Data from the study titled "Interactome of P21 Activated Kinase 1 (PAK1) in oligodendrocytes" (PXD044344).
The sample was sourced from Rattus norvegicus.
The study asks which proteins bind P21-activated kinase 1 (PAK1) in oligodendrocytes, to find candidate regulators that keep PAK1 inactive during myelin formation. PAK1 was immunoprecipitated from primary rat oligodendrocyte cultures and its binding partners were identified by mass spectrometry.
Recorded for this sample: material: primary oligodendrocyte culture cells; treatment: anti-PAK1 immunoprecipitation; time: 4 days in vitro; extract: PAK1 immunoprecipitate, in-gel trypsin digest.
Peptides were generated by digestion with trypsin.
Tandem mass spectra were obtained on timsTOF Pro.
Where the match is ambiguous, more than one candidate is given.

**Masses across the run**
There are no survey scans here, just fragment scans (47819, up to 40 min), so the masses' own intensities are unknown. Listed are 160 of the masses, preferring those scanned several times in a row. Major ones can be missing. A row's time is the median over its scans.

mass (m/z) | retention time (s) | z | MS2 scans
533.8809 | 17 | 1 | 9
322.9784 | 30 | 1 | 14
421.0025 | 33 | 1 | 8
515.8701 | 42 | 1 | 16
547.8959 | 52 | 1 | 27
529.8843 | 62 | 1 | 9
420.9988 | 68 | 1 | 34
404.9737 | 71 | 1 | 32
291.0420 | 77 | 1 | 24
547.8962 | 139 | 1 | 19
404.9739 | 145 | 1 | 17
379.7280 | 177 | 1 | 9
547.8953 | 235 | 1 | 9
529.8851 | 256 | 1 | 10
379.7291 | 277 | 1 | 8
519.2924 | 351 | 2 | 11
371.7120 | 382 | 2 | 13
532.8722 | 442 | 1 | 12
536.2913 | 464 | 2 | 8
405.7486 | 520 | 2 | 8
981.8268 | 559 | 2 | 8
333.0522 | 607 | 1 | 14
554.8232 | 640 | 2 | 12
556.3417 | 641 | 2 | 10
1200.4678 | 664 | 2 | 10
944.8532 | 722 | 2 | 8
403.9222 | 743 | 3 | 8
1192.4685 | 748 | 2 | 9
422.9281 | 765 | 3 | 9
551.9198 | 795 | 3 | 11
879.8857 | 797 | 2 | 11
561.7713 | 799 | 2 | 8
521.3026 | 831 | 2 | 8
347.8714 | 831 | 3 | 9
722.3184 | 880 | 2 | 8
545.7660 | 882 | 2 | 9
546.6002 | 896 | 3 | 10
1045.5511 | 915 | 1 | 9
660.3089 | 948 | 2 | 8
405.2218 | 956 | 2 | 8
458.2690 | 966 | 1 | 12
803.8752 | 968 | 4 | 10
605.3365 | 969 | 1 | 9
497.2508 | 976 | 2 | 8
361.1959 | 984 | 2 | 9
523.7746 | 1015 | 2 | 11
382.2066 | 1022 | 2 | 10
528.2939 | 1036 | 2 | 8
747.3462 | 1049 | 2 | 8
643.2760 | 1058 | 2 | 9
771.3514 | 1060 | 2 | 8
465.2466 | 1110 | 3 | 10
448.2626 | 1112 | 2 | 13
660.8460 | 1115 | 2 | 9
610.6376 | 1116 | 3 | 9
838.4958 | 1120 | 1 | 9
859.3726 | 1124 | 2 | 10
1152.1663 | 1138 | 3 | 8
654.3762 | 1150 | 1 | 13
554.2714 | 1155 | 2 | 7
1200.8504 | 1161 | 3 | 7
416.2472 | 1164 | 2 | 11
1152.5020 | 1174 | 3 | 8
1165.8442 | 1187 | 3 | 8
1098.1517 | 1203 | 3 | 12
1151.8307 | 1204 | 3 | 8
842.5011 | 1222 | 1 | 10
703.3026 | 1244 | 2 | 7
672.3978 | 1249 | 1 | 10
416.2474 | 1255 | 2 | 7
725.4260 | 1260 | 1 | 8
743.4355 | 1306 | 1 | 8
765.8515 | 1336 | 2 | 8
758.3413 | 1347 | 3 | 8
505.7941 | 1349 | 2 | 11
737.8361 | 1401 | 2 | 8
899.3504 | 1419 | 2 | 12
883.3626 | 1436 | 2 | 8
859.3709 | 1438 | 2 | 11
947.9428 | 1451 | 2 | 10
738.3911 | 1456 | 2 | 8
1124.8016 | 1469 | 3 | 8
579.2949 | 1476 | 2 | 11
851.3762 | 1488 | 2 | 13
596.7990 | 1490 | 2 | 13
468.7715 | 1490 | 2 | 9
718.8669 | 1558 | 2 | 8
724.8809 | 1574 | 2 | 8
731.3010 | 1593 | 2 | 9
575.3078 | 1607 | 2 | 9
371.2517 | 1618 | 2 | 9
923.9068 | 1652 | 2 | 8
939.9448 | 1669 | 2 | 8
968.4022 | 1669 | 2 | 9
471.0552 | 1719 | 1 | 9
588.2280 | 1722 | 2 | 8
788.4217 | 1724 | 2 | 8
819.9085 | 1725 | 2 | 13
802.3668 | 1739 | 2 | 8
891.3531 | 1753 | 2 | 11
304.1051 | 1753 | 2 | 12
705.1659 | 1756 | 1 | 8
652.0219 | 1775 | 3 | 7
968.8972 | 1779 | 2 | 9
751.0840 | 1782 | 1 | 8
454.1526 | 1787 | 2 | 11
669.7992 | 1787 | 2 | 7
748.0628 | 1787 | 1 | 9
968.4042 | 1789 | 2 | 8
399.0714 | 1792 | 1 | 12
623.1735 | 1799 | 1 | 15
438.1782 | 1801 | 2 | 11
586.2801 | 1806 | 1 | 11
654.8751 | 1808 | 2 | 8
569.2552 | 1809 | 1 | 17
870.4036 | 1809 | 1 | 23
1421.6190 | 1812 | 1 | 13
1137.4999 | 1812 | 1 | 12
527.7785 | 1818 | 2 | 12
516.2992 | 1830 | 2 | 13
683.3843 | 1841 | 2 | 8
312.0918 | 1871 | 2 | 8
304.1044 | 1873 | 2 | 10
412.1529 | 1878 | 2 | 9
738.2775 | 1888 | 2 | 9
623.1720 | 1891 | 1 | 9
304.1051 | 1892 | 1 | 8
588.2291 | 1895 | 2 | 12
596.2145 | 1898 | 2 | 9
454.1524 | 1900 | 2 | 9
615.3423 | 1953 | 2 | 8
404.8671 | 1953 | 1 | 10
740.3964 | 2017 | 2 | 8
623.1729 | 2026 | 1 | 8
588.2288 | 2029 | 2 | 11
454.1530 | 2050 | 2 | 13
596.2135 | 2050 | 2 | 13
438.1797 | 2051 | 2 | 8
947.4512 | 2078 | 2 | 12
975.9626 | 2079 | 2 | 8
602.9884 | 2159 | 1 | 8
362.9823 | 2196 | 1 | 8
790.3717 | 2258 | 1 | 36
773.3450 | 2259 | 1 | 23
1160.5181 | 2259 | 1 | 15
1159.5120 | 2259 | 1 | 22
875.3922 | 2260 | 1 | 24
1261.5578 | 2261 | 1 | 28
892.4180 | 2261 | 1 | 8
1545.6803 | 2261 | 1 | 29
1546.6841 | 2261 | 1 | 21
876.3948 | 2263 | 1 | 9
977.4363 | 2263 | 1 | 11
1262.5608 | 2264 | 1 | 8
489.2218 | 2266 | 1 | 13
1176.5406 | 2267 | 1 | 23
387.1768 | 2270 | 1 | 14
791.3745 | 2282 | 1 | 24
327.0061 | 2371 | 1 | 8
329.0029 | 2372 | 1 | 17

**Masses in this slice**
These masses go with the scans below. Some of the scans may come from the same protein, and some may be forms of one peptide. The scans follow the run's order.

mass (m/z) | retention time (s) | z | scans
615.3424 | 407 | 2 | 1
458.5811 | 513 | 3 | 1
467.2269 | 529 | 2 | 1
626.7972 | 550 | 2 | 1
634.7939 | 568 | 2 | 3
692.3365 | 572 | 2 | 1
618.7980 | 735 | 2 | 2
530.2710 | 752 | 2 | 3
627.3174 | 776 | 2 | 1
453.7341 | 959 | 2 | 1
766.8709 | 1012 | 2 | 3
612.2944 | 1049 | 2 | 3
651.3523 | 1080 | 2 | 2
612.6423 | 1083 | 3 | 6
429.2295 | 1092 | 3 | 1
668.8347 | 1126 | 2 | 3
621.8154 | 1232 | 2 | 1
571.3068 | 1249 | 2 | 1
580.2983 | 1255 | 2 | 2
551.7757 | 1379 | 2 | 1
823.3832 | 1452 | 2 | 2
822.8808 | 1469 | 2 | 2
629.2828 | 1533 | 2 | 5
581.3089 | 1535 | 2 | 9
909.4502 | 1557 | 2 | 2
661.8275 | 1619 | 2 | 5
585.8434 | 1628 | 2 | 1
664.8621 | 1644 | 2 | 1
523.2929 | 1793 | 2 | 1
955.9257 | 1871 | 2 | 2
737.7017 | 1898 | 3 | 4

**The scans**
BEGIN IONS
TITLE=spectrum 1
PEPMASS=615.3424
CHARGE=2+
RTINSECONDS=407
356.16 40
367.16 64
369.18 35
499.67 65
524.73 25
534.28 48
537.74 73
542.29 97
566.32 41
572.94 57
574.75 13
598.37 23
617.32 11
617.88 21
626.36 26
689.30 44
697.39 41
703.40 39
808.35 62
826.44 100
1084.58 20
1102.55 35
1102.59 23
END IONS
Proposed peptides:
1. RQEIVAEKEK 98%
Explained peaks: 703.40: y(6); 626.36: b(5); 697.39: b(6) +A; 826.44: b(7) +E; 542.29: b(9)^2+ +KE

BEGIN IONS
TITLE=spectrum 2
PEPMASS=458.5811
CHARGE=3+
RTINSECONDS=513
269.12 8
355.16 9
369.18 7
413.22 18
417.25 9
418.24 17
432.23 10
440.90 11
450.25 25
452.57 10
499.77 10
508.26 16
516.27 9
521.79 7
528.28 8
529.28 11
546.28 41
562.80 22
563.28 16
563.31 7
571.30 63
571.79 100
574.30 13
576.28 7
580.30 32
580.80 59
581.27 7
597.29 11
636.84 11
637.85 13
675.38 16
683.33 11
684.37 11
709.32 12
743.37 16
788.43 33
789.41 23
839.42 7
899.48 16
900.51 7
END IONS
Proposed peptides:
1. TIQDKNKEIER 99%
Explained peaks: 417.25: y(3) +IER; 546.28: y(4) +E; 788.43: y(6) +NK; 516.27: y(8)^2+ +DK; 580.30: y(9)^2+ +Q; 636.84: y(10)^2+ +I; 528.28: y(4)-18; 899.48: y(7)-17; 450.25: y(7)-17^2+; 571.30: y(9)-18^2+; 571.79: y(9)-17^2+; 683.33: b(6)-17; 452.57: precursor-18^3+

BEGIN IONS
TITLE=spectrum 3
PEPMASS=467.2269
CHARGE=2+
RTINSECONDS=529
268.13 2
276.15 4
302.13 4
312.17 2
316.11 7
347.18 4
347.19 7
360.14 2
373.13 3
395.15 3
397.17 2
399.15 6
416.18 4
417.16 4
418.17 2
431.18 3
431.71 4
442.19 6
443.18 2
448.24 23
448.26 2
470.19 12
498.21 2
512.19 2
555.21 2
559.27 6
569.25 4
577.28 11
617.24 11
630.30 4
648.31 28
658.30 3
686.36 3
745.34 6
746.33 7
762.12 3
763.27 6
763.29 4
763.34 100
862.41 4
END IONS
Proposed peptides:
1. AVDAETAEK 99%
Explained peaks: 276.15: y(2) +EK; 347.19: y(3) +A; 448.24: y(4) +T; 577.28: y(5) +E; 648.31: y(6) +A; 763.34: y(7) +D; 862.41: y(8) +V; 431.71: y(8)^2+; 658.30: b(7); 559.27: y(5)-18; 630.30: y(6)-18; 745.34: y(7)-18; 268.13: b(3)-18; 569.25: b(6)-18; 316.11: internal-DAE; 417.16: internal-DAET

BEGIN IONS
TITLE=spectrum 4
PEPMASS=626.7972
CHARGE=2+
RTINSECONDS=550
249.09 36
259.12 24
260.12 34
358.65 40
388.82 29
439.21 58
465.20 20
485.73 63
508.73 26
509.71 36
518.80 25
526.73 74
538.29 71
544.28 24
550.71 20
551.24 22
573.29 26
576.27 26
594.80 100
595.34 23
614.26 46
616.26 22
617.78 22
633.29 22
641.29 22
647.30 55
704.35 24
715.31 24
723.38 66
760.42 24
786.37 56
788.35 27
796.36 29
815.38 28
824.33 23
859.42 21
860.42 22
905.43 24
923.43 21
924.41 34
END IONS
Proposed peptides:
1. TVEHM(ox)TVYEK 99%
Explained peaks: 439.21: y(3) +YEK; 538.29: y(4) +V; 786.37: y(6) +M(ox)T; 923.43: y(7) +H; 526.73: y(8)^2+ +E; 576.27: y(9)^2+ +V; 614.26: b(5); 715.31: b(6) +T; 259.12: y(2)-17; 859.42: y(7)-64; 905.43: y(7)-18; 796.36: b(7)-18; 594.80: precursor-64^2+; 617.78: precursor-18^2+; 860.42: y(7)-64 M+1

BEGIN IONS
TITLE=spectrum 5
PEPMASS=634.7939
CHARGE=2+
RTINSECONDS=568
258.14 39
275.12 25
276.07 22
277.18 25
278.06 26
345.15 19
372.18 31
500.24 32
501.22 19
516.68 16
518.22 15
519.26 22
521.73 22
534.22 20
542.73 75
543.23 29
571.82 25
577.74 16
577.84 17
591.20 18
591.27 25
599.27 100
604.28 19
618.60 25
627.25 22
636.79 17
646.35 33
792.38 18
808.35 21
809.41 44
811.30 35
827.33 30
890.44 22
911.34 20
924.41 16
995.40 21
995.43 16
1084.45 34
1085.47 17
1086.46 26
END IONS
Proposed peptides:
1. ALC(cam)DYKQDQK 99%
Explained peaks: 646.35: y(5); 809.41: y(6) +Y; 1084.45: y(8) +C(cam)D; 542.73: y(8)^2+; 599.27: y(9)^2+ +L; 345.15: b(3) +ALC(cam); 258.14: y(2)-17; 372.18: y(3)-18; 500.24: y(4)-18; 501.22: y(4)-17; 792.38: y(6)-17; 534.22: y(8)-17^2+

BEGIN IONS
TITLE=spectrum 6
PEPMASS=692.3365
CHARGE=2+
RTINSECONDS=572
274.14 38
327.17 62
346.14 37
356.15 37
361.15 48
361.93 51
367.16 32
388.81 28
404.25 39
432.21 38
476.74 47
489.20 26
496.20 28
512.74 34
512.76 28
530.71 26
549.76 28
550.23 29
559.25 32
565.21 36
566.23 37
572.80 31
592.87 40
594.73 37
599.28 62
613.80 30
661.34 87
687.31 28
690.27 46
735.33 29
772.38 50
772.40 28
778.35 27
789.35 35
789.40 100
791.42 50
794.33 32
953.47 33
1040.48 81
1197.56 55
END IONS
Proposed peptides:
1. SVSASYQADAKEK 99%
Explained peaks: 661.34: y(6); 789.40: y(7) +Q; 476.74: y(8)^2+ +Y; 1197.56: y(11) +SAS; 599.28: y(11)^2+; 274.14: b(3) +SVS; 432.21: b(5) +AS; 772.38: y(7)-17

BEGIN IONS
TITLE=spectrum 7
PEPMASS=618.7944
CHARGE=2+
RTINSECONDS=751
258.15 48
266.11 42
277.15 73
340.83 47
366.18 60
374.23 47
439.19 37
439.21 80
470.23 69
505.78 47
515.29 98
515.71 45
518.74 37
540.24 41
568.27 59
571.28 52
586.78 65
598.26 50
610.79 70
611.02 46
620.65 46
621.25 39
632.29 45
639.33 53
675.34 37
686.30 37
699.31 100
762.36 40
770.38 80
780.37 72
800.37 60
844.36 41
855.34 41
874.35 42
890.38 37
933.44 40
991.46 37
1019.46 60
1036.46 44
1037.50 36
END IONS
Compared with scan 4, the neutral mass is about 16.01 Da lighter. The peaks in common include scan 4's y(3). Shifted by that mass, divided by the ion's charge: scan 4's b(5) to 598.26, b(6) to 699.31, y(6) to 770.38, y(8)^2+ to 518.74, y(9)^2+ to 568.27.
Proposed peptides:
1. TVEHMTVYEK 99%
Explained peaks: 439.21: y(3) +YEK; 639.33: y(5) +TV; 770.38: y(6) +M; 1036.46: y(8) +EH; 518.74: y(8)^2+; 568.27: y(9)^2+ +V; 598.26: b(5); 699.31: b(6) +T; 1019.46: y(8)-17; 780.37: b(7)-18

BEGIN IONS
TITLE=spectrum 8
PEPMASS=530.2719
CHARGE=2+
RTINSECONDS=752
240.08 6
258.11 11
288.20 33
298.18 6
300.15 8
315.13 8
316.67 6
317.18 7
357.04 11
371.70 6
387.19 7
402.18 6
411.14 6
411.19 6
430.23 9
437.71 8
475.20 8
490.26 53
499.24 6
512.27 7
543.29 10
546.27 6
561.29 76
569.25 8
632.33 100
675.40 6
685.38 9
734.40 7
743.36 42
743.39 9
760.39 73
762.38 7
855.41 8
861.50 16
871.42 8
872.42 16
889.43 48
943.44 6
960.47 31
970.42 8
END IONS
Proposed peptides:
1. VAEQAASDLR 99%
Explained peaks: 288.20: y(2) +LR; 490.26: y(4) +SD; 561.29: y(5) +A; 632.33: y(6) +A; 316.67: y(6)^2+; 760.39: y(7) +Q; 889.43: y(8) +E; 960.47: y(9) +A; 300.15: b(3) +VAE; 499.24: b(5) +QA; 543.29: y(5)-18; 743.36: y(7)-17; 371.70: y(7)-18^2+; 871.42: y(8)-18; 872.42: y(8)-17; 943.44: y(9)-17

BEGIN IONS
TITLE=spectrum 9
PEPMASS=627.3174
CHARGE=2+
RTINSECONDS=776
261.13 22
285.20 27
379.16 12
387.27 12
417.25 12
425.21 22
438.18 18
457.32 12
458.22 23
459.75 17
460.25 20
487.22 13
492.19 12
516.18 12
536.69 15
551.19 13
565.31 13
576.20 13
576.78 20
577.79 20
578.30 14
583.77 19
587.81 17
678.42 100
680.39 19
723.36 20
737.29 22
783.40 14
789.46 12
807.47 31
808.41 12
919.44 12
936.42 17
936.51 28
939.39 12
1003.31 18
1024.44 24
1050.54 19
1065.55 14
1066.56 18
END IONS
Proposed peptides:
1. TSEEEYVIRK 90%
Explained peaks: 678.42: y(5); 807.47: y(6) +E; 936.51: y(7) +E; 1065.55: y(8) +E; 285.20: y(2)-18; 789.46: y(6)-18; 459.75: y(7)-18^2+; 460.25: y(7)-17^2+; 1066.56: y(8) M+1

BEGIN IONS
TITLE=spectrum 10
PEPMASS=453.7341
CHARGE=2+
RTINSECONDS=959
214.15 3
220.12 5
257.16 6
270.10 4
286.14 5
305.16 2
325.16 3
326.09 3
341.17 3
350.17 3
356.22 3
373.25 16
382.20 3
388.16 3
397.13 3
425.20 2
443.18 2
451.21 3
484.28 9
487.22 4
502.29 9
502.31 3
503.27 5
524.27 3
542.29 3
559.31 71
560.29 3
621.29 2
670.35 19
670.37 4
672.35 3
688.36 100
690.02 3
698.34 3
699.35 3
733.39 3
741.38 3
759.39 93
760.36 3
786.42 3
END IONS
Proposed peptides:
1. FAEGEVVR 99%
Explained peaks: 373.25: y(3) +VVR; 502.29: y(4) +E; 559.31: y(5) +G; 688.36: y(6) +E; 759.39: y(7) +A; 257.16: y(2)-17; 484.28: y(4)-18; 542.29: y(5)-17; 670.35: y(6)-18; 741.38: y(7)-18; 286.14: internal-GEV

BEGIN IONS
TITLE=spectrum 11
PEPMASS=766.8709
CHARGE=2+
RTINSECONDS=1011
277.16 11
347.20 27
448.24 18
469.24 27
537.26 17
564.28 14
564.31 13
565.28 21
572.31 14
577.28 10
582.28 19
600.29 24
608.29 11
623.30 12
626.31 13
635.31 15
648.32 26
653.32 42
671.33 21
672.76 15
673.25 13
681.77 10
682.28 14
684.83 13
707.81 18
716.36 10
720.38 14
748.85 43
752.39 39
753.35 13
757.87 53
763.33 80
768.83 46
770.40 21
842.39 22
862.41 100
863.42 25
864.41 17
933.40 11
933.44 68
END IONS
Proposed peptides:
1. GE(-h2o)TTTKAVDAETAEK 15%
2. GET(-h2o)TTKAVDAETAEK 10%
3. GETT(-h2o)TKAVDAETAEK 10%
4. GETTT(-h2o)KAVDAETAEK 10%
Explained peaks, taking the likeliest candidate: 347.20: y(3) +AEK; 448.24: y(4) +T; 577.28: y(5) +E; 648.32: y(6) +A; 763.33: y(7) +D; 862.41: y(8) +V; 933.44: y(9) +A; 600.29: b(6); 671.33: b(7) +A; 770.40: b(8) +V; 582.28: b(6)-18; 653.32: b(7)-18; 752.39: b(8)-18; 684.83: b(14)-18^2+; 757.87: precursor-18^2+

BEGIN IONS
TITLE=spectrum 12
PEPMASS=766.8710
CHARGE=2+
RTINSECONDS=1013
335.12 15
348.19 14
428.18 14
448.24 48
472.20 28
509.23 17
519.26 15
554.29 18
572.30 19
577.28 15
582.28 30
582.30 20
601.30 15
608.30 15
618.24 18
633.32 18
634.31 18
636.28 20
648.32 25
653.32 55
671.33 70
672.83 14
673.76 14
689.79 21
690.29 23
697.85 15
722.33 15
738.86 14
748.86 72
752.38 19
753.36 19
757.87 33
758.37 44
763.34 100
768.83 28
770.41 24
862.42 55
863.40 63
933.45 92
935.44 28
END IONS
Proposed peptides:
1. GE(-h2o)TTTKAVDAETAEK 20%
2. GET(-h2o)TTKAVDAETAEK 10%
3. GETT(-h2o)TKAVDAETAEK 10%
4. GETTT(-h2o)KAVDAETAEK 10%
Explained peaks, taking the likeliest candidate: 448.24: y(4); 577.28: y(5) +E; 648.32: y(6) +A; 763.34: y(7) +D; 862.42: y(8) +V; 933.45: y(9) +A; 472.20: b(5); 671.33: b(7) +KA; 770.41: b(8) +V; 582.28: b(6)-18; 653.32: b(7)-18; 752.38: b(8)-18; 753.36: b(8)-17; 757.87: precursor-18^2+; 758.37: precursor-17^2+

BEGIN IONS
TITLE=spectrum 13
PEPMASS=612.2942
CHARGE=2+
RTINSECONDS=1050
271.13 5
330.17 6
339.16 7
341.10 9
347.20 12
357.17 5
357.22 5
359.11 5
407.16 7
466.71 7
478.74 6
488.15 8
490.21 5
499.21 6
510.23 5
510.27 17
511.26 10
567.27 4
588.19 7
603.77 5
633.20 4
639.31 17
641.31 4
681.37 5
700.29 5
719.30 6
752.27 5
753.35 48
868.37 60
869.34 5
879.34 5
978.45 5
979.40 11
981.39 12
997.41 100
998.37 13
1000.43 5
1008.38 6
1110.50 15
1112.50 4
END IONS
Proposed peptides:
1. LIEDNEYTAR 98%
Explained peaks: 347.20: y(3) +TAR; 510.27: y(4) +Y; 639.31: y(5) +E; 753.35: y(6) +N; 868.37: y(7) +D; 997.41: y(8) +E; 499.21: y(8)^2+; 1110.50: y(9) +I; 978.45: b(8); 330.17: y(3)-17; 979.40: y(8)-18; 490.21: y(8)-18^2+; 567.27: b(5)-18; 603.77: precursor-17^2+

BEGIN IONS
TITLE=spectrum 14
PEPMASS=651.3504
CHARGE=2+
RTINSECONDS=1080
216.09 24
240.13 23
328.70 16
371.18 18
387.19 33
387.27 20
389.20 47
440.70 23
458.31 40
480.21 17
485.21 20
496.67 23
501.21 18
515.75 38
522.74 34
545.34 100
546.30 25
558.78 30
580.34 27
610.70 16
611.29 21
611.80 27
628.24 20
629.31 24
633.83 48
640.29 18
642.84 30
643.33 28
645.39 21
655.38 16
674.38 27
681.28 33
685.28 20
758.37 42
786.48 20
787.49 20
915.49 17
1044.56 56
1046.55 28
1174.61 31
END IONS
Proposed peptides:
1. KEEELQSALVR 98%
Explained peaks: 387.27: y(3) +LVR; 458.31: y(4) +A; 545.34: y(5) +S; 786.48: y(7) +LQ; 1044.56: y(9) +EE; 387.19: b(3) +KEE; 629.31: b(5) +EL; 655.38: y(6)-18; 240.13: b(2)-18; 611.29: b(5)-18; 642.84: precursor-17^2+; 787.49: y(7) M+1

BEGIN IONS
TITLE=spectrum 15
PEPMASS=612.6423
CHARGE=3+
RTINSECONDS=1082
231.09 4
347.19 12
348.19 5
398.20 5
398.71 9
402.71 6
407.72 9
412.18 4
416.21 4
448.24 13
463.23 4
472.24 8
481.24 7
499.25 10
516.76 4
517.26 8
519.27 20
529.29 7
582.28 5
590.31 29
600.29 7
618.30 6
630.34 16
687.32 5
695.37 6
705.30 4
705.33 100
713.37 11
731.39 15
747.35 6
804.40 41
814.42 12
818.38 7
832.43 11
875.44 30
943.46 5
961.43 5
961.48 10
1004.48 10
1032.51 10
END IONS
Proposed peptides:
1. TLKGETTTEAVDAATAEK 99%
Explained peaks: 347.19: y(3) +AEK; 448.24: y(4) +T; 519.27: y(5) +A; 590.31: y(6) +A; 705.33: y(7) +D; 804.40: y(8) +V; 875.44: y(9) +A; 1004.48: y(10) +E; 747.35: y(15)^2+; 529.29: b(5); 630.34: b(6) +T; 731.39: b(7) +T; 832.43: b(8) +T; 961.48: b(9) +E; 481.24: b(9)^2+; 1032.51: b(10) +A; 516.76: b(10)^2+; 687.32: y(7)-18; 713.37: b(7)-18; 814.42: b(8)-18; 407.72: b(8)-18^2+; 943.46: b(9)-18; 472.24: b(9)-18^2+; 231.09: internal-ET; 416.21: internal-KGET

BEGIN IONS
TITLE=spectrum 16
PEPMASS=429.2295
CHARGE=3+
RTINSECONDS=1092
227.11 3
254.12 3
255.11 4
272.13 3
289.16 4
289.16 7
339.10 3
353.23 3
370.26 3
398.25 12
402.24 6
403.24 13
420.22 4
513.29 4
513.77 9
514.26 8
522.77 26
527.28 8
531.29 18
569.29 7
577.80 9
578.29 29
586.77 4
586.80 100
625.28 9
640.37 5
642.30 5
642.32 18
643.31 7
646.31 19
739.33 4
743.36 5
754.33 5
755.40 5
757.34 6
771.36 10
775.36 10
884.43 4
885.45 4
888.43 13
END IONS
Proposed peptides:
1. LQRLEDELNR 99%
Explained peaks: 289.16: y(2) +NR; 402.24: y(3) +L; 531.29: y(4) +E; 646.31: y(5) +D; 775.36: y(6) +E; 888.43: y(7) +L; 522.77: y(8)^2+ +R; 586.80: y(9)^2+ +Q; 398.25: b(3) +LQR; 640.37: b(5) +LE; 755.40: b(6) +D; 884.43: b(7) +E; 272.13: y(2)-17; 514.26: y(4)-17; 757.34: y(6)-18; 513.77: y(8)-18^2+; 577.80: y(9)-18^2+; 578.29: y(9)-17^2+; 370.26: a(3)

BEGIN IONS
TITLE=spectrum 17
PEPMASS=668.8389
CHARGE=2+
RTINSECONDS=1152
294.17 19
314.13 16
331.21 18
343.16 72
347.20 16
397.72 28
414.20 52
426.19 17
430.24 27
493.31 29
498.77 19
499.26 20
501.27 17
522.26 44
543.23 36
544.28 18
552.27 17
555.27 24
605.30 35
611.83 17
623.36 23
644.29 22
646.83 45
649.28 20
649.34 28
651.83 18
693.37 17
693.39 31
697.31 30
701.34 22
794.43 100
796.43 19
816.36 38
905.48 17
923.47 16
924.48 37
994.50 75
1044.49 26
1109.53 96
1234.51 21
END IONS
Proposed peptides:
1. (cam)-AVDAETAEKAFK 75%
Explained peaks: 493.31: y(4); 693.39: y(6) +AE; 347.20: y(6)^2+; 794.43: y(7) +T; 397.72: y(7)^2+; 923.47: y(8) +E; 994.50: y(9) +A; 1109.53: y(10) +D; 555.27: y(10)^2+; 343.16: b(3) +(cam)-AVD; 414.20: b(4) +A; 543.23: b(5) +E; 644.29: b(6) +T; 522.26: b(10)^2+; 905.48: y(8)-18; 697.31: b(7)-18

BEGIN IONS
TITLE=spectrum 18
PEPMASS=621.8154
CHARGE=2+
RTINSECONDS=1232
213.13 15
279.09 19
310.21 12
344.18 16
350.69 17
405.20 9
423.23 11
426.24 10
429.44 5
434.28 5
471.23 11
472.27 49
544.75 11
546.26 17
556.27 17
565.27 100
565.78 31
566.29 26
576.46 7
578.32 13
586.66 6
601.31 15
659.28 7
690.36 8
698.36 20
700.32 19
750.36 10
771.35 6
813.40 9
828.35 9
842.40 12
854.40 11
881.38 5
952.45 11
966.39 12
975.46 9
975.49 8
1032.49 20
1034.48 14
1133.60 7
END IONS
Proposed peptides:
1. IPGYNPEPVEK 99%
Explained peaks: 472.27: y(4); 601.31: y(5) +E; 698.36: y(6) +P; 975.49: y(8) +YN; 1032.49: y(9) +G; 565.27: y(10)^2+ +P; 771.35: b(7); 556.27: y(10)-18^2+

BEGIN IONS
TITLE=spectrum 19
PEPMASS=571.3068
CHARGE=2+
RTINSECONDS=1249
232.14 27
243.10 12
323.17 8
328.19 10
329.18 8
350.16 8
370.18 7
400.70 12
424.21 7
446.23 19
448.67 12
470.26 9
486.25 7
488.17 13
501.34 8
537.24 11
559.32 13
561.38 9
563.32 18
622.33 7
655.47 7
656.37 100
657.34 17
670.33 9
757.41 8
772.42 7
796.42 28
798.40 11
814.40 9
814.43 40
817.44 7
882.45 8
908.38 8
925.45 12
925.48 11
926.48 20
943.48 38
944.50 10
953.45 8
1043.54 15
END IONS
Proposed peptides:
1. VVEGTPLVDGR 99%
Explained peaks: 232.14: y(2) +GR; 446.23: y(4) +VD; 559.32: y(5) +L; 656.37: y(6) +P; 757.41: y(7) +T; 814.43: y(8) +G; 943.48: y(9) +E; 328.19: b(3) +VVE; 486.25: b(5) +GT; 796.42: y(8)-18; 925.48: y(9)-18

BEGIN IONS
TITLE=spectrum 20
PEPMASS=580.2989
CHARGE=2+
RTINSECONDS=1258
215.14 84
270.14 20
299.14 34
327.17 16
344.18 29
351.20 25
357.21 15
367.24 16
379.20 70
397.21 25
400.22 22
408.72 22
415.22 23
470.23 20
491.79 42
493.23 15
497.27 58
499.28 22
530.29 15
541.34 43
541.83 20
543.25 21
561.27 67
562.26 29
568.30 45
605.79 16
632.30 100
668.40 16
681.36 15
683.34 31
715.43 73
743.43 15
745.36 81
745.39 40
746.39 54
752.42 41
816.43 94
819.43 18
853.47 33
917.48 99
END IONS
Proposed peptides:
1. EITALAPS(-h2o)TM(ox)K 50%
2. EITALAPST(-h2o)M(ox)K 35%
Explained peaks, taking the likeliest candidate: 561.27: y(5); 632.30: y(6) +A; 745.39: y(7) +L; 816.43: y(8) +A; 408.72: y(8)^2+; 917.48: y(9) +T; 344.18: b(3) +EIT; 415.22: b(4) +A; 400.22: y(4)-64; 543.25: y(5)-18; 397.21: b(4)-18; 215.14: a(2)

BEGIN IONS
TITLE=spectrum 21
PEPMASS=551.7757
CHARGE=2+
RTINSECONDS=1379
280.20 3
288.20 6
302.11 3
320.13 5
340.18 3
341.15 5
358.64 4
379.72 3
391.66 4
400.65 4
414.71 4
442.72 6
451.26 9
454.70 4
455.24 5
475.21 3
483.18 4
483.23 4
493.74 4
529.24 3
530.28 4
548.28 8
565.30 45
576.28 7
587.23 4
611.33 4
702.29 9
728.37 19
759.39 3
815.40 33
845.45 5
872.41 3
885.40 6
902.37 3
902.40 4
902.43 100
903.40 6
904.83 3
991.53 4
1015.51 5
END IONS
Proposed peptides:
1. SLSSYNYIR 99%
Explained peaks: 288.20: y(2) +IR; 451.26: y(3) +Y; 565.30: y(4) +N; 728.37: y(5) +Y; 815.40: y(6) +S; 902.43: y(7) +S; 1015.51: y(8) +L; 548.28: y(4)-17; 885.40: y(7)-17; 442.72: y(7)-18^2+

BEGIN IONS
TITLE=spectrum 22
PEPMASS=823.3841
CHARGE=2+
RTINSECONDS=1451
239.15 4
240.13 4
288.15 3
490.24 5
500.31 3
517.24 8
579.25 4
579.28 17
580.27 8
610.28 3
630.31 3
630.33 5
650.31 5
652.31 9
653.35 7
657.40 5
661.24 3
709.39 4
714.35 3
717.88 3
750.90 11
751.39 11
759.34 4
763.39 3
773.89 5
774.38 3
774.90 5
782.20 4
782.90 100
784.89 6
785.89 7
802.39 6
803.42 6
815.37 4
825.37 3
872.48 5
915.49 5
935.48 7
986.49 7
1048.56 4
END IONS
Proposed peptides:
1. MQKEIT(ph)ALAPSTM(ox)K with an M+1 precursor 80%
Explained peaks: 579.28: y(5); 650.31: y(6) +A; 763.39: y(7) +L; 517.24: b(4); 630.33: b(5) +I; 773.89: precursor-98^2+

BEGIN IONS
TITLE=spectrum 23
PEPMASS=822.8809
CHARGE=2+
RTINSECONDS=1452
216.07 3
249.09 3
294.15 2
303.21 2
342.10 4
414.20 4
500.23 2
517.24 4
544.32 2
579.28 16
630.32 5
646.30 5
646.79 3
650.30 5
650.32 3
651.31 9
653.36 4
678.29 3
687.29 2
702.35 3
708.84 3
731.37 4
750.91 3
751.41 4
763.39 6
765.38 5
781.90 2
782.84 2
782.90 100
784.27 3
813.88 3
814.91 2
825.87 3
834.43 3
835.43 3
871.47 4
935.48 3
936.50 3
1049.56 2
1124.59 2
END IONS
Proposed peptides:
1. MQKEIT(ph)ALAPSTM(ox)K 45%
Explained peaks: 294.15: y(2) +M(ox)K; 579.28: y(5) +PST; 650.32: y(6) +A; 763.39: y(7) +L; 834.43: y(8) +A; 517.24: b(4); 630.32: b(5) +I; 813.88: precursor-18^2+; 835.43: y(8) M+1

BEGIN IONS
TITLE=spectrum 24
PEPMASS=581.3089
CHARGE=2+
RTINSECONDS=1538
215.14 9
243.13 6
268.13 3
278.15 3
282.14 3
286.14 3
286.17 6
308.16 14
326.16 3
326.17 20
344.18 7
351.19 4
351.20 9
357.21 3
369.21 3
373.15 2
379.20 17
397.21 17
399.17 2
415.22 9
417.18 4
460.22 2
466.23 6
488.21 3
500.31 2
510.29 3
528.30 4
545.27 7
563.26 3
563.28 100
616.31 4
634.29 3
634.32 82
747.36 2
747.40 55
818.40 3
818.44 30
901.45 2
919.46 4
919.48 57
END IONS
Proposed peptides:
1. EITALAPSTMK 99%
Explained peaks: 278.15: y(2) +MK; 379.20: y(3) +T; 466.23: y(4) +S; 563.28: y(5) +P; 282.14: y(5)^2+; 634.32: y(6) +A; 747.40: y(7) +L; 818.44: y(8) +A; 919.48: y(9) +T; 243.13: b(2) +EI; 344.18: b(3) +T; 415.22: b(4) +A; 528.30: b(5) +L; 545.27: y(5)-18; 616.31: y(6)-18; 326.17: b(3)-18; 397.21: b(4)-18; 510.29: b(5)-18; 215.14: a(2); 268.13: internal-PST-18; 286.14: internal-PST; 286.17: internal-ITA; 357.21: internal-TALA; 369.21: internal-LAPS; 417.18: internal-PSTM

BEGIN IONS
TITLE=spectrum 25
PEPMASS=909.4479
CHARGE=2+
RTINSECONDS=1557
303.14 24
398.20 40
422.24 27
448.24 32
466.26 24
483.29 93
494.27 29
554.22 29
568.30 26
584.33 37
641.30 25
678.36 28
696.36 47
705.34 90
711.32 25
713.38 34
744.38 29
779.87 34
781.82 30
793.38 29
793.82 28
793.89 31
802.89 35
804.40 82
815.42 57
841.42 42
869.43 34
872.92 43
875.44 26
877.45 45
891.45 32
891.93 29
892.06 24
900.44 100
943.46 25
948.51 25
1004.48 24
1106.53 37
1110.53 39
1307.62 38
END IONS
Proposed peptides:
1. TLKGE(-h2o)TTTEAVDAATAEK 20%
2. T(-h2o)LKGETTTEAVDAATAEK 15%
Explained peaks, taking the likeliest candidate: 448.24: y(4); 705.34: y(7) +DAA; 804.40: y(8) +V; 875.44: y(9) +A; 1004.48: y(10) +E; 1307.62: y(13) +TTT; 713.38: b(7); 943.46: b(9) +TE; 793.38: y(16)-18^2+; 900.44: precursor-18^2+; 398.20: internal-KGE(-h2o)T; 793.89: y(16)-18^2+ M+1

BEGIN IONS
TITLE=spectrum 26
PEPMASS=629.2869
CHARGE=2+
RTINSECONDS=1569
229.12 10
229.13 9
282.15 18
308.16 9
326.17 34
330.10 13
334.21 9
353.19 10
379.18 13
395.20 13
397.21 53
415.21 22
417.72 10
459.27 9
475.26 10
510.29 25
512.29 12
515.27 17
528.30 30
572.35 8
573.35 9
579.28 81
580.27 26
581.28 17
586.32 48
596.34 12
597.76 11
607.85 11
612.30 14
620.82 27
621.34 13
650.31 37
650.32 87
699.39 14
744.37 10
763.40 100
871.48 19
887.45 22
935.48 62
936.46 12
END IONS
Proposed peptides:
1. EIT(ph)ALAPSTM(ox)K 85%
Explained peaks: 395.20: y(3) +TM(ox)K; 579.28: y(5) +PS; 650.32: y(6) +A; 763.40: y(7) +L; 417.72: y(8)^2+ +A; 586.32: y(6)-64; 699.39: y(7)-64; 326.17: b(3)-98; 397.21: b(4)-98; 510.29: b(5)-98

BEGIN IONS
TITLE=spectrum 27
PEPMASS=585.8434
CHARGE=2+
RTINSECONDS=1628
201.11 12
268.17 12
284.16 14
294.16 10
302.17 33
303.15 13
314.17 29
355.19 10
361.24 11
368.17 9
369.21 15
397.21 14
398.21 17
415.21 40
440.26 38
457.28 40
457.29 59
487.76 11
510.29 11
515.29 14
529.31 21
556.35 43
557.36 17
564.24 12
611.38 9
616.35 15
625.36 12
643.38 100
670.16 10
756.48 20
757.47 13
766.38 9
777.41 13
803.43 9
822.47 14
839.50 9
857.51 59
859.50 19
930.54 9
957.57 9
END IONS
Proposed peptides:
1. (ac)-ATVTLSVPGRK 99%
Explained peaks: 457.29: y(4); 556.35: y(5) +V; 643.38: y(6) +S; 756.48: y(7) +L; 857.51: y(8) +T; 529.31: y(10)^2+ +TV; 314.17: b(3) +(ac)-ATV; 415.21: b(4) +T; 440.26: y(4)-17; 839.50: y(8)-18; 397.21: b(4)-18; 510.29: b(5)-18; 284.16: internal-SVP

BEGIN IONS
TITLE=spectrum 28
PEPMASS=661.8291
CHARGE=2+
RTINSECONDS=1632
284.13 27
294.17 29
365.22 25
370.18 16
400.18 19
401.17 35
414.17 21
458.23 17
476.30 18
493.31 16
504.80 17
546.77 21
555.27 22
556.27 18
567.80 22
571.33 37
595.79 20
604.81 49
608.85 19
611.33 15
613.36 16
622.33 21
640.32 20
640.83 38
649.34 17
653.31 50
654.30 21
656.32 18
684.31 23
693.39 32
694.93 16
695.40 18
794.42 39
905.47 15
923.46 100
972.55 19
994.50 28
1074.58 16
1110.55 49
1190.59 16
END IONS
Proposed peptides:
1. (carb)-AVDAETAEKAFK 85%
Explained peaks: 294.17: y(2) +FK; 365.22: y(3) +A; 493.31: y(4) +K; 693.39: y(6) +AE; 923.46: y(8) +ET; 994.50: y(9) +A; 555.27: y(10)^2+ +D; 604.81: y(11)^2+ +V; 400.18: b(4); 905.47: y(8)-18; 546.77: y(10)-17^2+; 1190.59: y(11)-18; 595.79: y(11)-18^2+; 653.31: precursor-17^2+

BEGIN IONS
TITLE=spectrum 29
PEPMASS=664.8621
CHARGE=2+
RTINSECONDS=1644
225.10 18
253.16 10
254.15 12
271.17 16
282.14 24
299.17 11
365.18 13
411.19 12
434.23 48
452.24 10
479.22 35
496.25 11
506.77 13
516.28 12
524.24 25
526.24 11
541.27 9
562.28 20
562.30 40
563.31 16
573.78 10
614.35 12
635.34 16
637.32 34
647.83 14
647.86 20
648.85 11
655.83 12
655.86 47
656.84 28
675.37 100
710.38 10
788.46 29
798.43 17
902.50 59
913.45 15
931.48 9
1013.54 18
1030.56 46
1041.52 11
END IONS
Proposed peptides:
1. (cam)-QLQNIIQATSR 50%
Explained peaks: 434.23: y(4); 562.30: y(5) +Q; 675.37: y(6) +I; 788.46: y(7) +I; 902.50: y(8) +N; 1030.56: y(9) +Q; 299.17: b(2) +(cam)-QL; 541.27: b(4) +QN; 1013.54: y(9)-17; 506.77: y(9)-18^2+; 282.14: b(2)-17; 524.24: b(4)-17; 637.32: b(5)-17; 271.17: a(2); 655.86: precursor-18^2+

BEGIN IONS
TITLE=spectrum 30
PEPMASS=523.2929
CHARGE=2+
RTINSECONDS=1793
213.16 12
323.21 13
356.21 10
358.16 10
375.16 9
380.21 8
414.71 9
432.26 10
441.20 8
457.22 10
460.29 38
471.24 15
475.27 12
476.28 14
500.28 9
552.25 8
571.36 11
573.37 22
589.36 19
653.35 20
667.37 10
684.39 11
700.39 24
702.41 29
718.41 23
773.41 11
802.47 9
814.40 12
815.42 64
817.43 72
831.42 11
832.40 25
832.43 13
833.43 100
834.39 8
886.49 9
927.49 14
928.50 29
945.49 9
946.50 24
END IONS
Proposed peptides:
1. VLDELT(fo)LSK 60%
2. VLDELTLS(fo)K 25%
Explained peaks, taking the likeliest candidate: 476.28: y(4); 589.36: y(5) +L; 718.41: y(6) +E; 833.43: y(7) +D; 946.50: y(8) +L; 213.16: b(2) +VL; 457.22: b(4) +DE; 571.36: y(5)-18; 700.39: y(6)-18; 815.42: y(7)-18; 928.50: y(8)-18

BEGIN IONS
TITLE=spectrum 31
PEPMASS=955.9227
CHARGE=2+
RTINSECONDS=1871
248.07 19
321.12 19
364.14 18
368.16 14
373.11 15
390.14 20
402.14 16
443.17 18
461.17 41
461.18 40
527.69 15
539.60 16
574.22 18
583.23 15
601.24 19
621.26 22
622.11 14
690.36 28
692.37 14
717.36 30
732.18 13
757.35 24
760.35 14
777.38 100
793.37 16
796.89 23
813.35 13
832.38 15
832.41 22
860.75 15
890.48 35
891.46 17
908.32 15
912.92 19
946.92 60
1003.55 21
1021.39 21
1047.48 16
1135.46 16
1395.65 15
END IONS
Proposed peptides:
1. SC(cam)AAAGTEC(cam)LISGWGNTK(fo) 25%
Explained peaks: 796.89: y(15)^2+; 832.38: y(16)^2+ +A; 248.07: b(2) +SC(cam); 390.14: b(4) +AA; 461.18: b(5) +A; 908.32: b(9); 1021.39: b(10) +L; 443.17: b(5)-18; 601.24: b(7)-18; 946.92: precursor-18^2+

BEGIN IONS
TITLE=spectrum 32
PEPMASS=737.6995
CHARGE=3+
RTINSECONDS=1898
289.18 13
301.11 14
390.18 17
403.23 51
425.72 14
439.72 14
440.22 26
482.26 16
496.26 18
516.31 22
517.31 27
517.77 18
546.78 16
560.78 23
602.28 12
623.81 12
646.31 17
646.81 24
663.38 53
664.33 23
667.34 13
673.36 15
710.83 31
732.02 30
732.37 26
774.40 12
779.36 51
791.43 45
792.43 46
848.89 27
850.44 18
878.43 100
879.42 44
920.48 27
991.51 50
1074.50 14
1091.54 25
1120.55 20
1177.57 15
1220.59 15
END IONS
Proposed peptides:
1. LGEHNIDVLEGNEQFINAAK 99%
Explained peaks: 289.18: y(3) +AAK; 403.23: y(4) +N; 516.31: y(5) +I; 663.38: y(6) +F; 791.43: y(7) +Q; 920.48: y(8) +E; 517.77: y(9)^2+ +N; 1091.54: y(10) +G; 1220.59: y(11) +E; 667.34: y(12)^2+ +L; 664.33: b(6); 779.36: b(7) +D; 390.18: b(7)^2+; 878.43: b(8) +V; 439.72: b(8)^2+; 991.51: b(9) +L; 496.26: b(9)^2+; 1120.55: b(10) +E; 560.78: b(10)^2+; 1177.57: b(11) +G; 646.31: b(12)^2+ +N; 710.83: b(13)^2+ +E; 774.40: y(7)-17; 1074.50: y(10)-17; 602.28: y(11)-17^2+; 879.42: y(16)-17^2+; 850.44: a(8); 732.02: precursor-17^3+; 301.11: internal-EGN; 646.81: b(12)^2+ M+1; 792.43: y(7) M+1

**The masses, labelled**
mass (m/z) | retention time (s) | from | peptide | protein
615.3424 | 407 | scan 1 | RQEIVAEKEK | Coro1c
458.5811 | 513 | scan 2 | TIQDKNKEIER | Dsp
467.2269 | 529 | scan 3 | AVDAETAEK | spg of Streptococcus sp., a contaminant
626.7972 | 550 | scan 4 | TVEHM(ox)TVYEK | Enpp6
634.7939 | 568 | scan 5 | ALC(cam)DYKQDQK | Dsp
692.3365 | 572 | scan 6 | SVSASYQADAKEK | Lbr
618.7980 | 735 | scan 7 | TVEHMTVYEK | Enpp6
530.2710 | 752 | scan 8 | VAEQAASDLR | Myh14
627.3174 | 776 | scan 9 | TSEEEYVIRK | Arhgef6
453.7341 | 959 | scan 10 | FAEGEVVR | Lbr
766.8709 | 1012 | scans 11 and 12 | GE(-h2o)TTTKAVDAETAEK (only a guess) | spg of Streptococcus sp., a contaminant, if the peptide is right
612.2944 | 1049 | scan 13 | LIEDNEYTAR | Fyn (or a close relative)
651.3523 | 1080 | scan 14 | KEEELQSALVR | Myh14
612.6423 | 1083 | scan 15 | TLKGETTTEAVDAATAEK | spg of Streptococcus sp., a contaminant
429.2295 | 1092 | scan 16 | LQRLEDELNR | Dsp
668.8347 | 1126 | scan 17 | (cam)-AVDAETAEKAFK (uncertain) | spg of Streptococcus sp., a contaminant, if the peptide is right
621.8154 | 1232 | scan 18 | IPGYNPEPVEK | Nom1
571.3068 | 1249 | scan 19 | VVEGTPLVDGR | Lbr
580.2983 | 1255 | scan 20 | EITALAPS(-h2o)TM(ox)K (site uncertain) | Actb (or a close relative)
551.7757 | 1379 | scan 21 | SLSSYNYIR | Myo1d
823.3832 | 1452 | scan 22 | MQKEIT(ph)ALAPSTM(ox)K with an M+1 precursor (uncertain) | Actb (or a close relative), if the peptide is right
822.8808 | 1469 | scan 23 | MQKEIT(ph)ALAPSTM(ox)K (only a guess) | Actb (or a close relative), if the peptide is right
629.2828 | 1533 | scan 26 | EIT(ph)ALAPSTM(ox)K | Actb (or a close relative)
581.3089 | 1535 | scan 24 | EITALAPSTMK | Actb (or a close relative)
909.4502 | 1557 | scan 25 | TLKGE(-h2o)TTTEAVDAATAEK (only a guess) | spg of Streptococcus sp., a contaminant, if the peptide is right
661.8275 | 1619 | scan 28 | (carb)-AVDAETAEKAFK | spg of Streptococcus sp., a contaminant
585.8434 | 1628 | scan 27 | (ac)-ATVTLSVPGRK | Myh14
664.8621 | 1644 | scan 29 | (cam)-QLQNIIQATSR (uncertain) | Dsp, if the peptide is right
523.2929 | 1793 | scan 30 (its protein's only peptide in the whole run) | VLDELT(fo)LSK (site uncertain) | Krt10 (or a close relative), a contaminant (rests on one peptide)
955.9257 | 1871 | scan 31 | SC(cam)AAAGTEC(cam)LISGWGNTK(fo) (only a guess) | Trypsin (P00761) of Sus scrofa, a contaminant, if the peptide is right
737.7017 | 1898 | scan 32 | LGEHNIDVLEGNEQFINAAK | Trypsin (P00761) of Sus scrofa, a contaminant

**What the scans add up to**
- Scans 2, 5 and 16: 3 peptides of Desmoplakin (Dsp, F1LMV6). These scans cover residues 472-481, 1326-1336 and 1836-1845 of its 2877 residues. Scan 29 may belong here too.
- Scans 3, 15 and 28: 3 peptides of Immunoglobulin G-binding protein G (spg, P06654, Streptococcus sp.), a common contaminant. These scans cover residues 237-254 and 316-327 of its 448 residues. Scans 11, 12, 17 and 25 may belong here too.
- Scans 6, 10 and 19: 3 peptides of Delta(14)-sterol reductase LBR (Lbr, A6JGK3). These scans cover residues 6-13, 99-111 and 286-296 of its 621 residues.
- Scans 8, 14 and 27: 3 peptides of Myosin heavy chain 14 (Myh14, A0A8I6A9A3). These scans cover residues 2-12, 1150-1160 and 1598-1607 of its 2041 residues.